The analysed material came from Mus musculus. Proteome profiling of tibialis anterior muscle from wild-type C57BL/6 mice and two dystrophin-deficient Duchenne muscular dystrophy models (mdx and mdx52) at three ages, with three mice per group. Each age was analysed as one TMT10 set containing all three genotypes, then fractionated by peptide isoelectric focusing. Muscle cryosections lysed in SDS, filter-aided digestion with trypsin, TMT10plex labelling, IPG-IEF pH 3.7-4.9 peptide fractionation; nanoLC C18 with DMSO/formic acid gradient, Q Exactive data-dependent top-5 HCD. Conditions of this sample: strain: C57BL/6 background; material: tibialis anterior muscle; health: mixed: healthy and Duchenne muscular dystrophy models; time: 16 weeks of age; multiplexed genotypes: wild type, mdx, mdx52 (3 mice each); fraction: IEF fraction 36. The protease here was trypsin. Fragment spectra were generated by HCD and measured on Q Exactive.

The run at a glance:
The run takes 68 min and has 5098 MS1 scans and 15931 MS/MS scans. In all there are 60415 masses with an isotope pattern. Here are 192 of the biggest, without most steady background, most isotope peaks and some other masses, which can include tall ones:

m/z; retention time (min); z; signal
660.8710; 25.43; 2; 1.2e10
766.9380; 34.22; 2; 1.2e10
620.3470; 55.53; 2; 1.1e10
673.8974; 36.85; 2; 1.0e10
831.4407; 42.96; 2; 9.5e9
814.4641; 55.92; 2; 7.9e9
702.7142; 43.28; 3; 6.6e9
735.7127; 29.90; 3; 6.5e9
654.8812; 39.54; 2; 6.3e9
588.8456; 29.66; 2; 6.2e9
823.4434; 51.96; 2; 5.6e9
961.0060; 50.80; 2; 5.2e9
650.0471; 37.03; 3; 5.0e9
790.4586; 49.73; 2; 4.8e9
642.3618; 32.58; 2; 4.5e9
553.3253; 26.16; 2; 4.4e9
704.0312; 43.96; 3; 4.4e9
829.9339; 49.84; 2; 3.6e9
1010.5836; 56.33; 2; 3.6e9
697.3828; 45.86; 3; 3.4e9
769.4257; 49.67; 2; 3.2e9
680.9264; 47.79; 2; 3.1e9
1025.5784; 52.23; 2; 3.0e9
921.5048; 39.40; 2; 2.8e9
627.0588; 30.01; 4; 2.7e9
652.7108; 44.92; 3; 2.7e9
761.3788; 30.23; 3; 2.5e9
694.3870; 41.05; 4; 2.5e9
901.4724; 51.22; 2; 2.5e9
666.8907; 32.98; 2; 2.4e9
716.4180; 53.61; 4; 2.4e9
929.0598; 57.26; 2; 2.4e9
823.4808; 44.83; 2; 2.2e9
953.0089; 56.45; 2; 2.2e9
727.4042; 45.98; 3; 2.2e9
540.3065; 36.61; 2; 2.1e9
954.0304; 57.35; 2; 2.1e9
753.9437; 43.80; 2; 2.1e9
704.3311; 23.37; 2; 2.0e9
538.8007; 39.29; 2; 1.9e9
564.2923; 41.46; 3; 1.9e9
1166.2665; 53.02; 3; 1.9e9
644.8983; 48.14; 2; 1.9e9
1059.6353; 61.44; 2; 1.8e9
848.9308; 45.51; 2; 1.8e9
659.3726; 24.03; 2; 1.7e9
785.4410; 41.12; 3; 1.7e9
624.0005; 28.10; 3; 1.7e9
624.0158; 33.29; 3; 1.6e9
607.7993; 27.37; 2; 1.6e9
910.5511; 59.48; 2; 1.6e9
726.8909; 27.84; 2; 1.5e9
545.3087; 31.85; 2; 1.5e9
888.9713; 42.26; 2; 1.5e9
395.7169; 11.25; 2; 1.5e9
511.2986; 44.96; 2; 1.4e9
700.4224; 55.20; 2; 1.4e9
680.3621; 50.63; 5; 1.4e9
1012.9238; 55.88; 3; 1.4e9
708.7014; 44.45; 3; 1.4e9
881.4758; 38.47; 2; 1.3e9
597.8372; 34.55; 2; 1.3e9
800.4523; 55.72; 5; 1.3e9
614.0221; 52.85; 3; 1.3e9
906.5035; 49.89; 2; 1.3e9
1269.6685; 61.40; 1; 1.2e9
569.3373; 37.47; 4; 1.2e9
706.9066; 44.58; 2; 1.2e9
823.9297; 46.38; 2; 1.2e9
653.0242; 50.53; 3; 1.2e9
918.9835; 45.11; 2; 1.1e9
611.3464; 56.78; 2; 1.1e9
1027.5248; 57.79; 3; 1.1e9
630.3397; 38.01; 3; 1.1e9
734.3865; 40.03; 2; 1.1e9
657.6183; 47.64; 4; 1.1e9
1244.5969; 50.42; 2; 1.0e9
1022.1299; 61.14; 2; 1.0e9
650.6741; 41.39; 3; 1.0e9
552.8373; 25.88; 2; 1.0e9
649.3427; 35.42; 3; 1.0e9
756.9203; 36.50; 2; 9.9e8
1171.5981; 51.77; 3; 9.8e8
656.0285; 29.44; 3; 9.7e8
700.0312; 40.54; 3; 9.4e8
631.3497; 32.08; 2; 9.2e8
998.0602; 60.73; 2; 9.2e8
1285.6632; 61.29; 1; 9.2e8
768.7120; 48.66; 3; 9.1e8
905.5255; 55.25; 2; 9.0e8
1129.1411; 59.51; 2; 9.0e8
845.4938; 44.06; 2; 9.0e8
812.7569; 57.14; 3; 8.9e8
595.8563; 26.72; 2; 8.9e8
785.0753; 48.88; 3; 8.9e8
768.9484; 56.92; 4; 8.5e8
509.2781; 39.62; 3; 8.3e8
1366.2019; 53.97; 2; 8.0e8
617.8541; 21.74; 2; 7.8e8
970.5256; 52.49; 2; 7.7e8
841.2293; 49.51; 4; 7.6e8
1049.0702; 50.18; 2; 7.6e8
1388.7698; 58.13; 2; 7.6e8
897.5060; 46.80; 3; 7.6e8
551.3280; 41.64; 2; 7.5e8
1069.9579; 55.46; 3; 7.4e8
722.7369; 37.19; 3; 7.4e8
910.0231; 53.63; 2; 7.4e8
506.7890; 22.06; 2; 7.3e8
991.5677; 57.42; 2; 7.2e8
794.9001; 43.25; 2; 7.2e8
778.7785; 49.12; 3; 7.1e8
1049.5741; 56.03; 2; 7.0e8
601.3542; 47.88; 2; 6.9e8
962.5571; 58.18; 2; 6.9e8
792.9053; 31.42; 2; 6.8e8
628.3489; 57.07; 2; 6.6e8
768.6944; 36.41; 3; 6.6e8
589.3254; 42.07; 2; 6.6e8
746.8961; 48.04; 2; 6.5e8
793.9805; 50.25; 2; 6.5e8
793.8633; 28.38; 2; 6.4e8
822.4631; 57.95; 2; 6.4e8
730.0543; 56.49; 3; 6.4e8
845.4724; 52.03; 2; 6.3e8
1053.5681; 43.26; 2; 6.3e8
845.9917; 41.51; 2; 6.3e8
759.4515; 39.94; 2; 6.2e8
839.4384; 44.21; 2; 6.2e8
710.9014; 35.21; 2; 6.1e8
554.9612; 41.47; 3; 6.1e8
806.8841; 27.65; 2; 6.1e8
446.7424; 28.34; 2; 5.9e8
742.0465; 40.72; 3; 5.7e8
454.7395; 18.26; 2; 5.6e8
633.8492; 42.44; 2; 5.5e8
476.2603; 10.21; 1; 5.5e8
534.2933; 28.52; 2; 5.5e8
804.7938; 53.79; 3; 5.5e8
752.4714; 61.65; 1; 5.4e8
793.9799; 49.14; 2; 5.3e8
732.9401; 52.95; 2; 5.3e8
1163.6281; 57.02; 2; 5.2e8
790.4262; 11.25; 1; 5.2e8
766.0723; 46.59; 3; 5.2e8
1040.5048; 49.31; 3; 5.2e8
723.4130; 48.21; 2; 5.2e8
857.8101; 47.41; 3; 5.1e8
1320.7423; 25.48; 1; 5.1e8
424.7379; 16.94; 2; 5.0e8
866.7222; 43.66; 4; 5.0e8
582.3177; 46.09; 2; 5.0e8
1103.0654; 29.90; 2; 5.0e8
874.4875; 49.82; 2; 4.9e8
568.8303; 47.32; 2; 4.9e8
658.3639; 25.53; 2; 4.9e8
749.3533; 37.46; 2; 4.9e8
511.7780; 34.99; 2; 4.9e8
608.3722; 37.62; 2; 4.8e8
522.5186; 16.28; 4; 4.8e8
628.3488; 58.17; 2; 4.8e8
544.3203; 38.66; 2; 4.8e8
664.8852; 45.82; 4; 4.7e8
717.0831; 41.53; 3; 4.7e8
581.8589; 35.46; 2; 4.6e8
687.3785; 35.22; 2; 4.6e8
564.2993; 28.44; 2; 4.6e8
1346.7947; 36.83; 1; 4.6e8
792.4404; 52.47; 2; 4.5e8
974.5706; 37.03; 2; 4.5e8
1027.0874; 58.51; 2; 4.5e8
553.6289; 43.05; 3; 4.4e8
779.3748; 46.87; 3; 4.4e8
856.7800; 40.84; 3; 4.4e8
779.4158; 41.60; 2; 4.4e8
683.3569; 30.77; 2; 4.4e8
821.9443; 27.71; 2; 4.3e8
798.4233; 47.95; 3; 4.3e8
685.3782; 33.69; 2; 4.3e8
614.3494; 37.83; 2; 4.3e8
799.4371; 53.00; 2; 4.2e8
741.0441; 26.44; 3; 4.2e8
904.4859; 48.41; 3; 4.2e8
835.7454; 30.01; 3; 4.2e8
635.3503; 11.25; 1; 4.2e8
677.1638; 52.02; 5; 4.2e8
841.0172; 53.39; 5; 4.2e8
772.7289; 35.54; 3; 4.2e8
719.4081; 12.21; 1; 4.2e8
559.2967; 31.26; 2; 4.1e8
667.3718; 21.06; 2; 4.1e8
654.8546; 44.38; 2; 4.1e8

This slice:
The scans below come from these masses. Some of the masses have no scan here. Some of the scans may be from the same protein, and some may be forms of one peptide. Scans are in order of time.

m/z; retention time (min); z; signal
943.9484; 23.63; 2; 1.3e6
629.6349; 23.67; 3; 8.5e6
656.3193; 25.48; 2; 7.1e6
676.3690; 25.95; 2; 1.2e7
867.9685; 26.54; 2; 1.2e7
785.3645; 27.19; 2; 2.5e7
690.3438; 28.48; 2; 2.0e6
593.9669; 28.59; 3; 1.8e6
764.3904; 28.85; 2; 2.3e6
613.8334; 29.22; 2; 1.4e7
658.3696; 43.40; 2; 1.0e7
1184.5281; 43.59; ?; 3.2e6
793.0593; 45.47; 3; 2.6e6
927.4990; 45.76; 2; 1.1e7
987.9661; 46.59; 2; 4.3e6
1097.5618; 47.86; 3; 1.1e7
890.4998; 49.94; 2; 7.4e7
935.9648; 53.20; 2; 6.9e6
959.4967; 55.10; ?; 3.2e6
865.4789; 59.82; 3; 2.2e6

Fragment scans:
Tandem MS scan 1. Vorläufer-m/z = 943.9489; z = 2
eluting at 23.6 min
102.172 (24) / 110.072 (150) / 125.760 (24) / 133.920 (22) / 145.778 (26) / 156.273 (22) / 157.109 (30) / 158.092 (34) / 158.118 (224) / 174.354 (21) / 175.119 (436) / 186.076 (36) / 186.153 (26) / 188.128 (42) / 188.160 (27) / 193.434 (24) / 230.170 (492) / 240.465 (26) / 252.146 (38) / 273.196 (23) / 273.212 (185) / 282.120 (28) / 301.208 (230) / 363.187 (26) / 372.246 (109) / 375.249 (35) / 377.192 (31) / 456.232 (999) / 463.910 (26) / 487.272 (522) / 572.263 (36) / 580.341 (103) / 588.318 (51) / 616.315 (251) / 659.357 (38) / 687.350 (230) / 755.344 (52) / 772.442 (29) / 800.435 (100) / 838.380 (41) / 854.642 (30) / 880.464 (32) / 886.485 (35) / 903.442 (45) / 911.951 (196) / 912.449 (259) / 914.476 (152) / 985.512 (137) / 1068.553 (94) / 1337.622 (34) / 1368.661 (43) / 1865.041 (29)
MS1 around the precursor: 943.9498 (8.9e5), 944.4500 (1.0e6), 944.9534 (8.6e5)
Annotated peaks:
175.119,y1
456.232,y4
755.344,y7
301.208,b1
372.246,b2
487.272,b3
616.315,b4
687.350,b5
800.435,b6
914.476,b7
985.512,b8
157.109,y1-H2O
158.092,y1-NH3
838.380,y8-CH4SO
1068.553,b9-CH4SO
273.212,a1
588.318,a4
659.357,a5
772.442,a6
886.485,a7
911.951,precursor-CH4SO++
282.120,internal GSH
110.072,Imm-H
230.170,cleaved tag
912.449,precursor-CH4SO++ 13C
Possible identities:
- (tmt)-AADEALNAM(ox)PSN(deam)GSHR: 90%
Protein: Stromal interaction molecule 1 (Stim1, P70302)

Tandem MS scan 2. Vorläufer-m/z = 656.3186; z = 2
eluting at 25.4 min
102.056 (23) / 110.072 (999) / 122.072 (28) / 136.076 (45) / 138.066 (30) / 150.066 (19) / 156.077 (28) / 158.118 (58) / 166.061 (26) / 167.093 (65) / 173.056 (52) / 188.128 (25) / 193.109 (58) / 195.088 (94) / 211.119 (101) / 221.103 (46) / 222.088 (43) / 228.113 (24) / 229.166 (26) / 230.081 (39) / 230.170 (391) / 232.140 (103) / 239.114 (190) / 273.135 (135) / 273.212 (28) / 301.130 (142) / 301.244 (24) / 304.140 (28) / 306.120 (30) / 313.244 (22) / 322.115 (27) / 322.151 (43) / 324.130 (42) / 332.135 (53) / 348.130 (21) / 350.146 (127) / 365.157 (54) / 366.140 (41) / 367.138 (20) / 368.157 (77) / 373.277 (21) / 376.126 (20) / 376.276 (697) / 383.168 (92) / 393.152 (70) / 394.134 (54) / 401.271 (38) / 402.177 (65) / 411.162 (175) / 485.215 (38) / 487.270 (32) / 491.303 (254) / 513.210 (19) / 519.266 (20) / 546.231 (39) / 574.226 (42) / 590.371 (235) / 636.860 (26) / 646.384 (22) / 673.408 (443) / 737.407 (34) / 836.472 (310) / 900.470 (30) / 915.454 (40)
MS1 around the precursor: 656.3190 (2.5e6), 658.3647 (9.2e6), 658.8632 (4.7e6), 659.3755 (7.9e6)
Annotated peaks: -
Possible identities: none found

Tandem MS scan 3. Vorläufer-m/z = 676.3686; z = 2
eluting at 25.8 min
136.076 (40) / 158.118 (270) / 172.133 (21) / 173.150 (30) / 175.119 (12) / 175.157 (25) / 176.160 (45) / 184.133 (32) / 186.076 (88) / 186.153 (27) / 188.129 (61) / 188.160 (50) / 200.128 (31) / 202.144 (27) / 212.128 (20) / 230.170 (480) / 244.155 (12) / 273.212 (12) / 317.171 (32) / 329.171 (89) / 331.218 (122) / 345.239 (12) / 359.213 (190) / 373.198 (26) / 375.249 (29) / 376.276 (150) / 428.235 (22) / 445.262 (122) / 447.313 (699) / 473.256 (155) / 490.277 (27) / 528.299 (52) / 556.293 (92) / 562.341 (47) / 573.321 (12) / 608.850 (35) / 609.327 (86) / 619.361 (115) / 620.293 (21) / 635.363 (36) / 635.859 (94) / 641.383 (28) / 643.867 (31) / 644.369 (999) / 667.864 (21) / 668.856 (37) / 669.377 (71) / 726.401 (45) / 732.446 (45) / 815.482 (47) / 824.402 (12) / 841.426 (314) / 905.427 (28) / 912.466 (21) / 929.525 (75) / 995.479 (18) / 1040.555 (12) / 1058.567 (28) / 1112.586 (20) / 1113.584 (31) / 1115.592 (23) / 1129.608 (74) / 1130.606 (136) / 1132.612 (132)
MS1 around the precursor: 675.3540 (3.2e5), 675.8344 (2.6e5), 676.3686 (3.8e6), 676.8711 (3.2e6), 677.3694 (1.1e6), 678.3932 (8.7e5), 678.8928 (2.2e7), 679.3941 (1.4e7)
Annotated peaks:
376.276,y1
447.313,y2
562.341,y3
619.361,y4
732.446,y5
359.213,b1
473.256,b2
620.293,b3
905.427,b6
815.482,y6-CH4SO
929.525,y7-CH4SO
556.293,b3-CH4SO
669.377,b4-CH4SO
726.401,b5-CH4SO
841.426,b6-CH4SO
912.466,b7-CH4SO
331.218,a1
445.262,a2
644.369,precursor-CH4SO++
230.170,cleaved tag
Possible identities:
- (tmt)-ENM(ox)LGDAK(tmt): 99%
Protein: Protein kinase C theta type (Prkcq, Q02111)

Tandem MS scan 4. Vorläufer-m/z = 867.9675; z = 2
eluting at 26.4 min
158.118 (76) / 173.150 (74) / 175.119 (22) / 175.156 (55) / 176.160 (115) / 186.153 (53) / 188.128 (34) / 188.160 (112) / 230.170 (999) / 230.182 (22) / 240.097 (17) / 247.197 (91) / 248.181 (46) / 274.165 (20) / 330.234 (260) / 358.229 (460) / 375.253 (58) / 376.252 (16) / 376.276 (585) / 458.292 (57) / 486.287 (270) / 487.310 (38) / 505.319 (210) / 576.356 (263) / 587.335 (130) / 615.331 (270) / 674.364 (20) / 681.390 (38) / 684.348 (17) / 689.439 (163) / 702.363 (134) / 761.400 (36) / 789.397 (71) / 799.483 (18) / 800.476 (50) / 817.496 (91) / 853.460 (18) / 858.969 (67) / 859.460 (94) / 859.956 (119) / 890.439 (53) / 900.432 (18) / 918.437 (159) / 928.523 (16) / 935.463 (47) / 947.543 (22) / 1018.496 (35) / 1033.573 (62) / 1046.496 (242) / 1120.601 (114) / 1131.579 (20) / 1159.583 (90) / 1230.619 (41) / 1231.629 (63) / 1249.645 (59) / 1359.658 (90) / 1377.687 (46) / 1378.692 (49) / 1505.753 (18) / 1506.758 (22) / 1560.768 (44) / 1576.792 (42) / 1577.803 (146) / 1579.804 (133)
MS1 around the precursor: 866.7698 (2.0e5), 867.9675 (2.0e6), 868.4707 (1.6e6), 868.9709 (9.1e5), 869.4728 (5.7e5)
Annotated peaks:
376.276,y1
505.319,y2
576.356,y3
689.439,y4
817.496,y5
1033.573,y7
1120.601,y8
1249.645,y9
358.229,b1
486.287,b2
615.331,b3
702.363,b4
789.397,b5
918.437,b6
1046.496,b7
1159.583,b8
1230.619,b9
1359.658,b10
487.310,y2-H2O
799.483,y5-H2O
800.476,y5-NH3
928.523,y6-H2O
1231.629,y9-H2O
684.348,b4-H2O
900.432,b6-H2O
330.234,a1
458.292,a2
587.335,a3
674.364,a4
761.400,a5
890.439,a6
1018.496,a7
1131.579,a8
858.969,precursor-H2O++
859.460,precursor-NH3++
230.170,cleaved tag
859.956,precursor-NH3++ 13C
Possible identities:
- (tmt)-QQESSEQLAEK(tmt): 99%
Protein: Supervillin (Svil, Q8K4L3)

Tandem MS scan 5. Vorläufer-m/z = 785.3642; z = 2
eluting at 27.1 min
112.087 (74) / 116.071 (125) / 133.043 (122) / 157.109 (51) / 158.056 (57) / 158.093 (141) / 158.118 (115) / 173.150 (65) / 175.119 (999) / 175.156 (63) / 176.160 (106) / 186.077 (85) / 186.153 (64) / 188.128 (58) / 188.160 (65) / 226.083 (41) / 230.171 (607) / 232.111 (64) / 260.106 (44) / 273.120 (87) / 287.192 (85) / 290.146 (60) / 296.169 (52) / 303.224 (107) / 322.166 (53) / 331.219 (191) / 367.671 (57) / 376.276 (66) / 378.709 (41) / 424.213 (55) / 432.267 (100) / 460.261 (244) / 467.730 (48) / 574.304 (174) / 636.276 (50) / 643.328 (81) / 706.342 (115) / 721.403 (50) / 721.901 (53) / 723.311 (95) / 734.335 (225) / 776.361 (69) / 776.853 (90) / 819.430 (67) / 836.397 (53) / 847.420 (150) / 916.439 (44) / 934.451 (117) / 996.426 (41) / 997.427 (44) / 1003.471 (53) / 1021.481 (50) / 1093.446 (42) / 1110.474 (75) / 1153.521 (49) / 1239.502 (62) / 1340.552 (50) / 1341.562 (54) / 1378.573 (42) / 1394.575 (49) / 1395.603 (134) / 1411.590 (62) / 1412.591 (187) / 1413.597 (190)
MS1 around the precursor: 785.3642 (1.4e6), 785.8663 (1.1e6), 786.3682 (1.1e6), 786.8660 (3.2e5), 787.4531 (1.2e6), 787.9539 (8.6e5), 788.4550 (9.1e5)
Annotated peaks:
175.119,y1
290.146,y2
636.276,y5
723.311,y6
836.397,y7
996.426,y8
1110.474,y9
1239.502,y10
331.219,b1
460.261,b2
574.304,b3
734.335,b4
847.420,b5
934.451,b6
1021.481,b7
1395.603,b10
157.109,y1-H2O
158.093,y1-NH3
273.120,y2-NH3
1093.446,y9-NH3
916.439,b6-H2O
1003.471,b7-H2O
1378.573,b10-NH3
303.224,a1
432.267,a2
706.342,a4
819.430,a5
776.361,precursor-H2O++
776.853,precursor-NH3++
232.111,internal C(cam)V-CO
260.106,internal C(cam)V
112.087,Imm-R-NH3
133.043,Imm-C(cam)
230.171,cleaved tag
997.427,y8 13C
Possible identities:
- (tmt)-TENC(cam)LSSC(cam)VDR: 99%
Protein: Mitochondrial import inner membrane translocase subunit Tim8 B (Timm8b, P62077)

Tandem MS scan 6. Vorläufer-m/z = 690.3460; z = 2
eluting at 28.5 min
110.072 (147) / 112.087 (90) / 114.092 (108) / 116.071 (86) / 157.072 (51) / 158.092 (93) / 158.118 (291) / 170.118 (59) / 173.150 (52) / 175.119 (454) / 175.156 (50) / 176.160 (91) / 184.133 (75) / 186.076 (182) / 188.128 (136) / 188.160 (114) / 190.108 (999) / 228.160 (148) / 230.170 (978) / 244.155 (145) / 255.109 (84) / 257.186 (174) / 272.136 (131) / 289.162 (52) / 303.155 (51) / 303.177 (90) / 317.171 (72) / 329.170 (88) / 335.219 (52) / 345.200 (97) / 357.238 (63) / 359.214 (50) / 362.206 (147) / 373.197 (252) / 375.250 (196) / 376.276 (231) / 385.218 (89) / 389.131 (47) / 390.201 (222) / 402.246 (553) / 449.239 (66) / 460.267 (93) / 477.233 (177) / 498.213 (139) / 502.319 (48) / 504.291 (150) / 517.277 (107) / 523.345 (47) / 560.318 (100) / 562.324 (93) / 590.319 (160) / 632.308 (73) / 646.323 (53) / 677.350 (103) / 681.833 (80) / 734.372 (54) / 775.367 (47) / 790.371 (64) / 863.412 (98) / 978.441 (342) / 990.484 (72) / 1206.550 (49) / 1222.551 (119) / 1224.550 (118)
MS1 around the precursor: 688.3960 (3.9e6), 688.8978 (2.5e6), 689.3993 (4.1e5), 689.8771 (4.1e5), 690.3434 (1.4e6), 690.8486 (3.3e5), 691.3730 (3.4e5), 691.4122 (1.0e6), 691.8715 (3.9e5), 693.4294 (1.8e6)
Annotated peaks:
175.119,y1
289.162,y2
402.246,y3
517.277,y4
646.323,y5
790.371,y7
990.484,y9
390.201,b1
477.233,b2
590.319,b3
677.350,b4
734.372,b5
863.412,b6
978.441,b7
158.092,y1-NH3
272.136,y2-NH3
385.218,y3-NH3
362.206,a1
449.239,a2
562.324,a3
681.833,precursor-NH3++
389.131,internal SGED
112.087,Imm-R-NH3
230.170,cleaved tag
Possible identities:
- (tmt)-C(cam)SLSGEDLNR: 99%
Protein: Cytosolic carboxypeptidase 1 (Agtpbp1, Q641K1)

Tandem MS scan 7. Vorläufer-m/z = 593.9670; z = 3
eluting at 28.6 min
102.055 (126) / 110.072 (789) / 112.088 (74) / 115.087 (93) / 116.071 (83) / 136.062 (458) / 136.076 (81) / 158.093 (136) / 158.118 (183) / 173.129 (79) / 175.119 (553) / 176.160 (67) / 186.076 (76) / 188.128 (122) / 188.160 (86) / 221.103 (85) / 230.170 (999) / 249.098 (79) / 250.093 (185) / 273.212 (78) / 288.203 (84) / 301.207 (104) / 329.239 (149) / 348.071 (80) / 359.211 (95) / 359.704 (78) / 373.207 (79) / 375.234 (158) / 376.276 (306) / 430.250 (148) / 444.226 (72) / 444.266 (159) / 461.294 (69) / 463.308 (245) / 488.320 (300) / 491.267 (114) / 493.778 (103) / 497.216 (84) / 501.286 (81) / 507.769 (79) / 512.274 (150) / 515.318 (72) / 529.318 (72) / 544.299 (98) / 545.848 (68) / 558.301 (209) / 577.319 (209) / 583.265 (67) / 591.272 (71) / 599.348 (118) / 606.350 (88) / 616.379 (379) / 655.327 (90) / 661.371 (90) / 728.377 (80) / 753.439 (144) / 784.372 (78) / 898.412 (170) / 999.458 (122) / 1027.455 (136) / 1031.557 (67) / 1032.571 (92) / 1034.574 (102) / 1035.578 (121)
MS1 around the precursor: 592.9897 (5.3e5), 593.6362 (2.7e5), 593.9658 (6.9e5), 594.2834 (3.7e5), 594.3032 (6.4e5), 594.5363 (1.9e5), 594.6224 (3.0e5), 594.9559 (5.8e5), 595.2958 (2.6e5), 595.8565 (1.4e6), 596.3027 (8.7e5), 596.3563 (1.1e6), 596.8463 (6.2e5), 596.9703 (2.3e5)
Annotated peaks:
175.119,y1
288.203,y2
375.234,y3
488.320,y4
616.379,y5
753.439,y6
329.239,b1
444.266,b2
655.327,b4
784.372,b5
898.412,b6
1027.455,b7
158.093,y1-NH3
599.348,y5-NH3
999.458,a7
102.055,Imm-E
110.072,Imm-H
112.088,Imm-R-NH3
230.170,cleaved tag
Possible identities:
- (tmt)-VDND(-h2o)ENEHQLSLR: 90%
Protein: Nucleophosmin (Npm1, Q61937)

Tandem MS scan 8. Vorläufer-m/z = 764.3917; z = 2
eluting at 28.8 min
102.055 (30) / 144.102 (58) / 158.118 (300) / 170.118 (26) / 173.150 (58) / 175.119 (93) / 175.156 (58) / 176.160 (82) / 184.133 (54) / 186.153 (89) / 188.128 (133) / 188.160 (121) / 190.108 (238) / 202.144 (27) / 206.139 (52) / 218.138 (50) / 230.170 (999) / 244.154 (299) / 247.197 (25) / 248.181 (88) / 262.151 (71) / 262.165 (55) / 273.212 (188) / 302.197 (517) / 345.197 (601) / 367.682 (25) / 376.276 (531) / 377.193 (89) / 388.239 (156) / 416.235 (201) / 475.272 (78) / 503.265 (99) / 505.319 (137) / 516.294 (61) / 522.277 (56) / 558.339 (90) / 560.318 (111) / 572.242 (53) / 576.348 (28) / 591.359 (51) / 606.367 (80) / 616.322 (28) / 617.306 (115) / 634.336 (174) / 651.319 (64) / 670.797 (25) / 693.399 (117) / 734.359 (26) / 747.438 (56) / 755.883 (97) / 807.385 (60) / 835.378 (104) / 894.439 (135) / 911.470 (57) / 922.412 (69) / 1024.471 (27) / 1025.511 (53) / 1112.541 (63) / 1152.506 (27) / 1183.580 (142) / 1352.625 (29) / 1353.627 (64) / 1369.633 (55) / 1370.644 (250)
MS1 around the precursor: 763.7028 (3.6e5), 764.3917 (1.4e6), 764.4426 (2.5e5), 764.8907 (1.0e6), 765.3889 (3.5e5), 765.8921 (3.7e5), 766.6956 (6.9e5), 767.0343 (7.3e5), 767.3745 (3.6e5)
Annotated peaks:
376.276,y1
505.319,y2
606.367,y3
693.399,y4
911.470,y5
1025.511,y6
1112.541,y7
1183.580,y8
345.197,b1
416.235,b2
503.265,b3
617.306,b4
835.378,b5
922.412,b6
1152.506,b8
894.439,y5-NH3
388.239,a2
475.272,a3
807.385,a5
755.883,precursor-NH3++
102.055,Imm-E
230.170,cleaved tag
Possible identities:
- (tmt)-DASNW(diox)STEK(tmt): 90%
Protein: Activator of 90 kDa heat shock protein ATPase homolog 1 (Ahsa1, Q8BK64)

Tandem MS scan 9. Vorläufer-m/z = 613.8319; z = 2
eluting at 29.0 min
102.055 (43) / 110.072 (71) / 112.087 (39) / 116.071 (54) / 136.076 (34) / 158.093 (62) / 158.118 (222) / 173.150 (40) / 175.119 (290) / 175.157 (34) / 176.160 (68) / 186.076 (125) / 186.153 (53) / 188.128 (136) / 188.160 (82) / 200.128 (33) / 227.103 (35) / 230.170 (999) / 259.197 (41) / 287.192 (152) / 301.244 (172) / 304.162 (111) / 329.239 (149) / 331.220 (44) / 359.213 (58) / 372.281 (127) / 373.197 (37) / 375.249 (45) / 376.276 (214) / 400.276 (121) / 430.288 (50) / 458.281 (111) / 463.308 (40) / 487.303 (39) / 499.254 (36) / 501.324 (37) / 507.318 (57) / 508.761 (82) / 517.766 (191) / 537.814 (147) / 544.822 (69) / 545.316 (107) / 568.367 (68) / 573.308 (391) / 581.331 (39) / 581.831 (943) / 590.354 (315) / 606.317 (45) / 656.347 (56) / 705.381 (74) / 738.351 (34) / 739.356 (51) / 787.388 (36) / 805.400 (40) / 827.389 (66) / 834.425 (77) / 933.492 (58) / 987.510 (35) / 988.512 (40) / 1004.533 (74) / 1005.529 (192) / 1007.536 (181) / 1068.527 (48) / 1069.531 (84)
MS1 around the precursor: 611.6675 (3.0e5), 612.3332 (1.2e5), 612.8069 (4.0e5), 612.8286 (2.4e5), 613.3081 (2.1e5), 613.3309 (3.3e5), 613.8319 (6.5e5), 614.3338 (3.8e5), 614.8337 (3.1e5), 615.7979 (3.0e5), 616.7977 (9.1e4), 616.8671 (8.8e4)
Annotated peaks:
175.119,y1
304.162,y2
827.389,y7
287.192,b1
400.276,b2
568.367,b4
158.093,y1-NH3
259.197,a1
372.281,a2
102.055,Imm-E
112.087,Imm-R-NH3
230.170,cleaved tag
Possible identities:
- (tmt)-GIPAPEEER: 90%
Protein: Activator of 90 kDa heat shock protein ATPase homolog 1 (Ahsa1, Q8BK64)

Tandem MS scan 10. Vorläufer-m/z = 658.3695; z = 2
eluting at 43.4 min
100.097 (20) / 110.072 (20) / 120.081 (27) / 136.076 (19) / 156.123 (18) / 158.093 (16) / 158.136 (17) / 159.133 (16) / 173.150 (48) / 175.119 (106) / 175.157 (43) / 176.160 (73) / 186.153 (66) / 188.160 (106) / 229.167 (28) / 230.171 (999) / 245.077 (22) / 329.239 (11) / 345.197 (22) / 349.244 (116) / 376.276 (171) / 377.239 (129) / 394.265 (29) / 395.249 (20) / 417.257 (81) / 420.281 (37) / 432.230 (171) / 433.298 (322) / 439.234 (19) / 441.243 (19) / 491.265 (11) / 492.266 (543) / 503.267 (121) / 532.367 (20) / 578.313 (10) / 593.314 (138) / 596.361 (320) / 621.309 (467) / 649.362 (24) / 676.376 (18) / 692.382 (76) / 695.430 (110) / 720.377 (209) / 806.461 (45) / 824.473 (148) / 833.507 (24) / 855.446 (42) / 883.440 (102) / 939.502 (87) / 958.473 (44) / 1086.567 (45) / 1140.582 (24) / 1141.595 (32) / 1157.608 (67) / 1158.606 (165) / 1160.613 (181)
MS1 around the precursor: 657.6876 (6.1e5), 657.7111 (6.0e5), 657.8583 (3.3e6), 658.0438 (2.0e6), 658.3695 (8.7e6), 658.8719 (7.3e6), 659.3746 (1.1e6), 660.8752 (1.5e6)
Annotated peaks:
376.276,y1
433.298,y2
596.361,y3
695.430,y4
824.473,y5
939.502,y6
377.239,b1
492.266,b2
621.309,b3
720.377,b4
883.440,b5
806.461,y5-H2O
349.244,a1
593.314,a3
692.382,a4
855.446,a5
649.362,precursor-H2O++
245.077,internal DE
120.081,Imm-F
136.076,Imm-Y
230.171,cleaved tag
Possible identities:
- (tmt)-FDEVYGK(tmt): 99%
Protein: Pentatricopeptide repeat-containing protein 2, mitochondrial (Ptcd2, Q8R3K3)

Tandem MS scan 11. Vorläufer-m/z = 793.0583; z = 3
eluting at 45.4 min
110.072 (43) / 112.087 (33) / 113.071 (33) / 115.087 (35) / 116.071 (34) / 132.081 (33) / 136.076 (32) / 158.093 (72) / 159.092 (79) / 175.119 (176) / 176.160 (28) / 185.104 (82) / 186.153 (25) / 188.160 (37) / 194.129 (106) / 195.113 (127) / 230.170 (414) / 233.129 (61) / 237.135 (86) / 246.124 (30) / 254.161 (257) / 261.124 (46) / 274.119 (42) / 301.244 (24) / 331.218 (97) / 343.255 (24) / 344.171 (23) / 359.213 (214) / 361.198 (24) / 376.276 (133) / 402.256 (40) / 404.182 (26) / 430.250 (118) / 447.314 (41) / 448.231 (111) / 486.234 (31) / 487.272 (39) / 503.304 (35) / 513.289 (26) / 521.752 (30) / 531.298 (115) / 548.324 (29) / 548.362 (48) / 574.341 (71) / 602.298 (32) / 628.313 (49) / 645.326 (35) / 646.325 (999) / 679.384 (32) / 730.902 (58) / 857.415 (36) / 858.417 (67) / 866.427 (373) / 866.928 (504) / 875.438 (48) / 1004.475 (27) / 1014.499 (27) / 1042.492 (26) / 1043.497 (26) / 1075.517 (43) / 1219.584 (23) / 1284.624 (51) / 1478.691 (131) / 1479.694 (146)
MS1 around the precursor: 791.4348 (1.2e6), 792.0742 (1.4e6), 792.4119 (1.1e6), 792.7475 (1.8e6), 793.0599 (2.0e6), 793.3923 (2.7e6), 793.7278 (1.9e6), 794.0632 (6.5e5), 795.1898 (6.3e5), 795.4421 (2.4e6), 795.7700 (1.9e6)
Annotated peaks:
175.119,y1
361.198,y2
448.231,y3
875.438,y7
1004.475,y8
1075.517,y9
1478.691,y12
866.427,y14++
359.213,b1
430.250,b2
531.298,b3
646.325,b4
158.093,y1-NH3
344.171,y2-NH3
858.417,y7-NH3
513.289,b3-H2O
628.313,b4-H2O
331.218,a1
402.256,a2
503.304,a3
233.129,internal PY-CO
246.124,internal SW-CO
254.161,internal PR
261.124,internal PY
274.119,internal SW
404.182,internal PYE(me)
112.087,Imm-R-NH3
136.076,Imm-Y
159.092,Imm-W
230.170,cleaved tag
866.928,y14++ 13C
1479.694,y12 13C
Possible identities:
- (tmt)-EATDPRPYE(me)AENAIESWR: 85%
Protein: F-actin-capping protein subunit alpha-2 (Capza2, P47754)

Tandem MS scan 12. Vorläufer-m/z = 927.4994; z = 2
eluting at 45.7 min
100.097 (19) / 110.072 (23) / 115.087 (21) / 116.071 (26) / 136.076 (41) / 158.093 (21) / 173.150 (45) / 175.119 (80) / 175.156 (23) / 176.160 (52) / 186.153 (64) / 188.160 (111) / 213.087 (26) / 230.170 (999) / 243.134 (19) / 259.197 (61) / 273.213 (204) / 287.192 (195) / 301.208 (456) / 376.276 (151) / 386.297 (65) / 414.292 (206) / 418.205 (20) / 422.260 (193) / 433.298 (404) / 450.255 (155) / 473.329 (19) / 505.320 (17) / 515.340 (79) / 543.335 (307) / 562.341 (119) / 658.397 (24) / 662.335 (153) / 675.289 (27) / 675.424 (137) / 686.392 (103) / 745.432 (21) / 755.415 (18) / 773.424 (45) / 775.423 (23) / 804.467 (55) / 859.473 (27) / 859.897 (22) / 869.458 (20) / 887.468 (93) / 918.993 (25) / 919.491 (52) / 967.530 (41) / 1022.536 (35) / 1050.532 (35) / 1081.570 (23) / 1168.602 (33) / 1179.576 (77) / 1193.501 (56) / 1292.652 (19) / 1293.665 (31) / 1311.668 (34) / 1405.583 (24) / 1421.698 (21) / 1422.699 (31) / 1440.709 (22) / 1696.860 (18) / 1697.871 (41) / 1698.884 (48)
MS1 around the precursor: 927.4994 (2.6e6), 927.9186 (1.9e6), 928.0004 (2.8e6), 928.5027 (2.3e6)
Annotated peaks:
376.276,y1
433.298,y2
562.341,y3
675.424,y4
804.467,y5
967.530,y6
1081.570,y7
1168.602,y8
1311.668,y9
1440.709,y10
301.208,b1
414.292,b2
543.335,b3
686.392,b4
773.424,b5
887.468,b6
1050.532,b7
1179.576,b8
1292.652,b9
1421.698,b10
658.397,y4-NH3
1293.665,y9-H2O
1422.699,y10-H2O
755.415,b5-H2O
869.458,b6-H2O
273.213,a1
386.297,a2
515.340,a3
745.432,a5
859.473,a6
1022.536,a7
918.993,precursor-NH3++
243.134,internal LE
136.076,Imm-Y
230.170,cleaved tag
919.491,precursor-NH3++ 13C
Possible identities:
- (tmt)-ALEE(me)SNYELEGK(tmt): 90%
Protein: Keratin, type I cytoskeletal 10 (Krt10, P02535) (or a close relative), a common contaminant

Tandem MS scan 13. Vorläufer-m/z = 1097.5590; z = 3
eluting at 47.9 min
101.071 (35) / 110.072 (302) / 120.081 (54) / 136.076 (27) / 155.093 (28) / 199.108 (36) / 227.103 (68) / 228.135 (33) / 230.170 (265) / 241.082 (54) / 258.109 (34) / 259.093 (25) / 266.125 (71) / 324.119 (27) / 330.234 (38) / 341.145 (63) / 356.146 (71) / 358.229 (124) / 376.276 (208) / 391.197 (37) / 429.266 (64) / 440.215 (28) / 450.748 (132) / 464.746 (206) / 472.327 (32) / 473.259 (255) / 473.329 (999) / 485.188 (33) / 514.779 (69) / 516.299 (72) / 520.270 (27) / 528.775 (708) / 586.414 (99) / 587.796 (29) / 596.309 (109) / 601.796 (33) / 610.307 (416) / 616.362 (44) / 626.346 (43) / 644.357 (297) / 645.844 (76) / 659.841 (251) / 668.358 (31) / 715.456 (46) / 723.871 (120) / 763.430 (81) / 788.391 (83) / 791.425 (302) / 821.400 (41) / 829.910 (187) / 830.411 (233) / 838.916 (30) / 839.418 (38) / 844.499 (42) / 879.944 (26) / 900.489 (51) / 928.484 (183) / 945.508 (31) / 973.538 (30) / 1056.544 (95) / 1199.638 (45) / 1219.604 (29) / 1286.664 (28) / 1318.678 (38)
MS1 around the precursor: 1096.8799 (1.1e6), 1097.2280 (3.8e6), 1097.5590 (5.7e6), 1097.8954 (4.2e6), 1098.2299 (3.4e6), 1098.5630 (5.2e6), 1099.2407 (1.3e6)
Annotated peaks:
376.276,y1
473.329,y2
586.414,y3
715.456,y4
844.499,y5
973.538,y6
1199.638,y8
1286.664,y9
358.229,b1
429.266,b2
516.299,b3
644.357,b4
791.425,b5
928.484,b6
464.746,b6++
1056.544,b7
528.775,b7++
1219.604,b8
610.307,b8++
1318.678,b9
659.841,b9++
723.871,b10++
788.391,b11++
838.916,b12++
626.346,b4-H2O
601.796,b8-NH3++
829.910,b12-H2O++
879.944,b13-NH3++
330.234,a1
616.362,a4
763.430,a5
900.489,a6
199.108,internal PE-CO
227.103,internal PE
228.135,internal VQ
241.082,internal EE-H2O
258.109,internal QE
259.093,internal EE
266.125,internal HQ
356.146,internal PEE
391.197,internal QYV
485.188,internal PEEE
101.071,Imm-Q
110.072,Imm-H
120.081,Imm-F
136.076,Imm-Y
230.170,cleaved tag
830.411,b12-H2O++ 13C
839.418,b12++ 13C
Possible identities:
- (tmt)-QASQFHQYVQETVIDSPEEEELPK(tmt) picked at isotope +1: 99%
Protein: Xin actin-binding repeat-containing protein 2 (Xirp2, Q4U4S6)

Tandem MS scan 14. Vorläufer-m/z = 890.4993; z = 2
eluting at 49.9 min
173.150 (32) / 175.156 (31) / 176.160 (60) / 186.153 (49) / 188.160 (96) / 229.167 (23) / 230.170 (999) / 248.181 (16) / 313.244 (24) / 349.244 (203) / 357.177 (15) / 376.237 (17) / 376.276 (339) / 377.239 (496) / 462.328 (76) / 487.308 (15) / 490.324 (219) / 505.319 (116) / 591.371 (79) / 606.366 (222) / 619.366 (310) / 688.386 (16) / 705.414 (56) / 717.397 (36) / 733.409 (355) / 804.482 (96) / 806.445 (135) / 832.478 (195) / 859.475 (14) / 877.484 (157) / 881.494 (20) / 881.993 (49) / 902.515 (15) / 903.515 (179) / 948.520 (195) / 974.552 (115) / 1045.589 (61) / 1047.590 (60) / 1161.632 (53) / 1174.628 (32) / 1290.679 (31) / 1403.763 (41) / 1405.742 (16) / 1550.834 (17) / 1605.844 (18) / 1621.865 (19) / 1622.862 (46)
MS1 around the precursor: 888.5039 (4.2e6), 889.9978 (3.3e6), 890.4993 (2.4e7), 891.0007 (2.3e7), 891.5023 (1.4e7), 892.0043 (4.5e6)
Annotated peaks:
376.276,y1
505.319,y2
606.366,y3
806.445,y5
877.484,y6
948.520,y7
1047.590,y8
1161.632,y9
1290.679,y10
1403.763,y11
377.239,b1
490.324,b2
619.366,b3
733.409,b4
832.478,b5
903.515,b6
974.552,b7
1045.589,b8
1174.628,b9
487.308,y2-H2O
717.397,y4-H2O
859.475,y6-H2O
349.244,a1
462.328,a2
591.371,a3
705.414,a4
804.482,a5
881.494,precursor-H2O++
881.993,precursor-NH3++
357.177,internal LEN
230.170,cleaved tag
Possible identities:
- (tmt)-FLENVAAAETEK(tmt): 99%
Protein: FH1/FH2 domain-containing protein 1 (Fhod1, Q6P9Q4)

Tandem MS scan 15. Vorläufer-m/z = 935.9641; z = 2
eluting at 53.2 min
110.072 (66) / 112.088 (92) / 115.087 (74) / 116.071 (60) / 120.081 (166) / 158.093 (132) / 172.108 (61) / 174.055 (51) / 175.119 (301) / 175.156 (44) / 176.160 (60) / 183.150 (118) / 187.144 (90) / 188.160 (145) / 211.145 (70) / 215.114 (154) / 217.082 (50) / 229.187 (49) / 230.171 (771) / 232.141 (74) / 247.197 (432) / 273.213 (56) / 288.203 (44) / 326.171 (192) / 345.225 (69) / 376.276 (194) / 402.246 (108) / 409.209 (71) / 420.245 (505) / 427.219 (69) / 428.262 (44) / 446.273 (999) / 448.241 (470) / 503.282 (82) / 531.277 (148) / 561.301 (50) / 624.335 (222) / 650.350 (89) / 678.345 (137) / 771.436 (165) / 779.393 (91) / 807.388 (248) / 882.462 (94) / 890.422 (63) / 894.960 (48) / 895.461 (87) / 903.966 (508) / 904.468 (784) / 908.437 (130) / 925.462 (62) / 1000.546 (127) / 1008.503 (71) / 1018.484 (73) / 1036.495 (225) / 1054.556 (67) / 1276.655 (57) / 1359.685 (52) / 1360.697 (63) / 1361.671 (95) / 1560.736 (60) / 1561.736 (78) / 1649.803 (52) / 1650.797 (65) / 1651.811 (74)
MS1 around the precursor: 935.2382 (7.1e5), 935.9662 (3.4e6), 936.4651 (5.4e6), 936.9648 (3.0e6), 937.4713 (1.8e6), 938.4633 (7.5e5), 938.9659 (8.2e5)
Annotated peaks:
175.119,y1
232.141,y2
345.225,y3
446.273,y4
561.301,y5
771.436,y7
1000.546,y9
1276.655,y11
448.241,b1
158.093,y1-NH3
215.114,y2-NH3
428.262,y4-H2O
882.462,y8-NH3
1359.685,y12-CH4SO
531.277,b2-CH4SO
678.345,b3-CH4SO
807.388,b4-CH4SO
908.437,b5-CH4SO
1036.495,b6-CH4SO
420.245,a1
903.966,precursor-CH4SO++
326.171,internal PLD
427.219,internal PLDT
112.088,Imm-R-NH3
120.081,Imm-F
230.171,cleaved tag
904.468,precursor-CH4SO++ 13C
1360.697,y12-CH4SO 13C
Possible identities:
- (tmt)-W(diox)M(ox)FETQPLDTLGR: 90%
Protein: Xin actin-binding repeat-containing protein 1 (Xirp1, O70373)

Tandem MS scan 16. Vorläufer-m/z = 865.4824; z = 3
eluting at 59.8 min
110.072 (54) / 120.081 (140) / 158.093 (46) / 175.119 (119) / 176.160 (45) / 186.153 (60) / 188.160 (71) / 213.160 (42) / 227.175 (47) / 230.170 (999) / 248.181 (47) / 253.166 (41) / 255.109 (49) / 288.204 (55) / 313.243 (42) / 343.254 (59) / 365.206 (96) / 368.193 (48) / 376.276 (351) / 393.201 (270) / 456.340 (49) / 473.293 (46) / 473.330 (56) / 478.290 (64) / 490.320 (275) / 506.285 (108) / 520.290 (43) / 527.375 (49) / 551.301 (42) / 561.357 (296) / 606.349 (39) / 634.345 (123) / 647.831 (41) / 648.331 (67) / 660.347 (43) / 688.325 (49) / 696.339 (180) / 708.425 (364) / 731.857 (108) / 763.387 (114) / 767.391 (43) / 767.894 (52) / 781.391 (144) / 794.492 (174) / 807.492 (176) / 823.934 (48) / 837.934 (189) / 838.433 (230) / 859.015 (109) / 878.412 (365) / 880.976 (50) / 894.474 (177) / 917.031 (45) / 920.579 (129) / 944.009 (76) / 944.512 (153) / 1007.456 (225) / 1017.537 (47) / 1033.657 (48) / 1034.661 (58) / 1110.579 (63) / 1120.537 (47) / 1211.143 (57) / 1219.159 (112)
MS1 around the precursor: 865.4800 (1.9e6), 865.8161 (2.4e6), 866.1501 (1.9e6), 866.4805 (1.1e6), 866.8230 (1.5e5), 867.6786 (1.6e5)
Annotated peaks:
376.276,y1
490.320,y2
561.357,y3
708.425,y4
807.492,y5
920.579,y6
1033.657,y7
794.492,y12++
859.015,y13++
393.201,b1
506.285,b2
634.345,b3
763.387,b4
878.412,b5
1007.456,b6
1120.537,b7
696.339,b9++
731.857,b10++
781.391,b11++
837.934,b12++
894.474,b13++
944.009,b14++
1017.537,b15++
473.293,y2-NH3
365.206,a1
478.290,a2
606.349,a3
213.160,internal VL
227.175,internal LL
120.081,Imm-F
230.170,cleaved tag
838.433,b12++ 13C
944.512,b14++ 13C
1034.661,y7 13C
Possible identities:
- (tmt)-M(diox)LQEDELRDAVLLVFANK(tmt): 90%
Protein: ADP-ribosylation factor 5 (Arf5, P84084)

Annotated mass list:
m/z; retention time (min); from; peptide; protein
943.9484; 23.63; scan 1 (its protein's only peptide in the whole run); (tmt)-AADEALNAM(ox)PSN(deam)GSHR; Stim1 (rests on one peptide)
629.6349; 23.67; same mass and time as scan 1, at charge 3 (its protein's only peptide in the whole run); (tmt)-AADEALNAM(ox)PSN(deam)GSHR; Stim1 (rests on one peptide)
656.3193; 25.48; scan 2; unlabelled; -
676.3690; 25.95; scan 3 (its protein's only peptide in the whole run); (tmt)-ENM(ox)LGDAK(tmt); Prkcq (rests on one peptide)
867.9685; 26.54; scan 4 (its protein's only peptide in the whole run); (tmt)-QQESSEQLAEK(tmt); Svil (rests on one peptide)
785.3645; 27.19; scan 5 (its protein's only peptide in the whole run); (tmt)-TENC(cam)LSSC(cam)VDR; Timm8b (rests on one peptide)
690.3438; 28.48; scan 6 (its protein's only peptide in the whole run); (tmt)-C(cam)SLSGEDLNR; Agtpbp1 (rests on one peptide)
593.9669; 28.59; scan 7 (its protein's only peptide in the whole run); (tmt)-VDND(-h2o)ENEHQLSLR; Npm1 (rests on one peptide)
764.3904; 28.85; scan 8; (tmt)-DASNW(diox)STEK(tmt); Ahsa1
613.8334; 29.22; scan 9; (tmt)-GIPAPEEER; Ahsa1
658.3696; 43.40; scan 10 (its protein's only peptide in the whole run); (tmt)-FDEVYGK(tmt); Ptcd2 (rests on one peptide)
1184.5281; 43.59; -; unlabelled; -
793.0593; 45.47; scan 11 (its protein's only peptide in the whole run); (tmt)-EATDPRPYE(me)AENAIESWR; Capza2 (rests on one peptide)
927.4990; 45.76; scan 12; (tmt)-ALEE(me)SNYELEGK(tmt); Krt10 (or a close relative), a contaminant
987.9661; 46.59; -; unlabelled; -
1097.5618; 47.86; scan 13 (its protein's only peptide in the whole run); (tmt)-QASQFHQYVQETVIDSPEEEELPK(tmt) picked at isotope +1; Xirp2 (rests on one peptide)
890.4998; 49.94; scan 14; (tmt)-FLENVAAAETEK(tmt); Fhod1
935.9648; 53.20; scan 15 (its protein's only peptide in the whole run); (tmt)-W(diox)M(ox)FETQPLDTLGR; Xirp1 (rests on one peptide)
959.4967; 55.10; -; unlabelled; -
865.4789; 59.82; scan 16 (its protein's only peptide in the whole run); (tmt)-M(diox)LQEDELRDAVLLVFANK(tmt); Arf5 (rests on one peptide)

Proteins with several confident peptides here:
- Scans 8 and 9: 2 peptides of Activator of 90 kDa heat shock protein ATPase homolog 1 (Ahsa1, Q8BK64). These scans cover residues 31-39 and 306-314 of its 338 residues.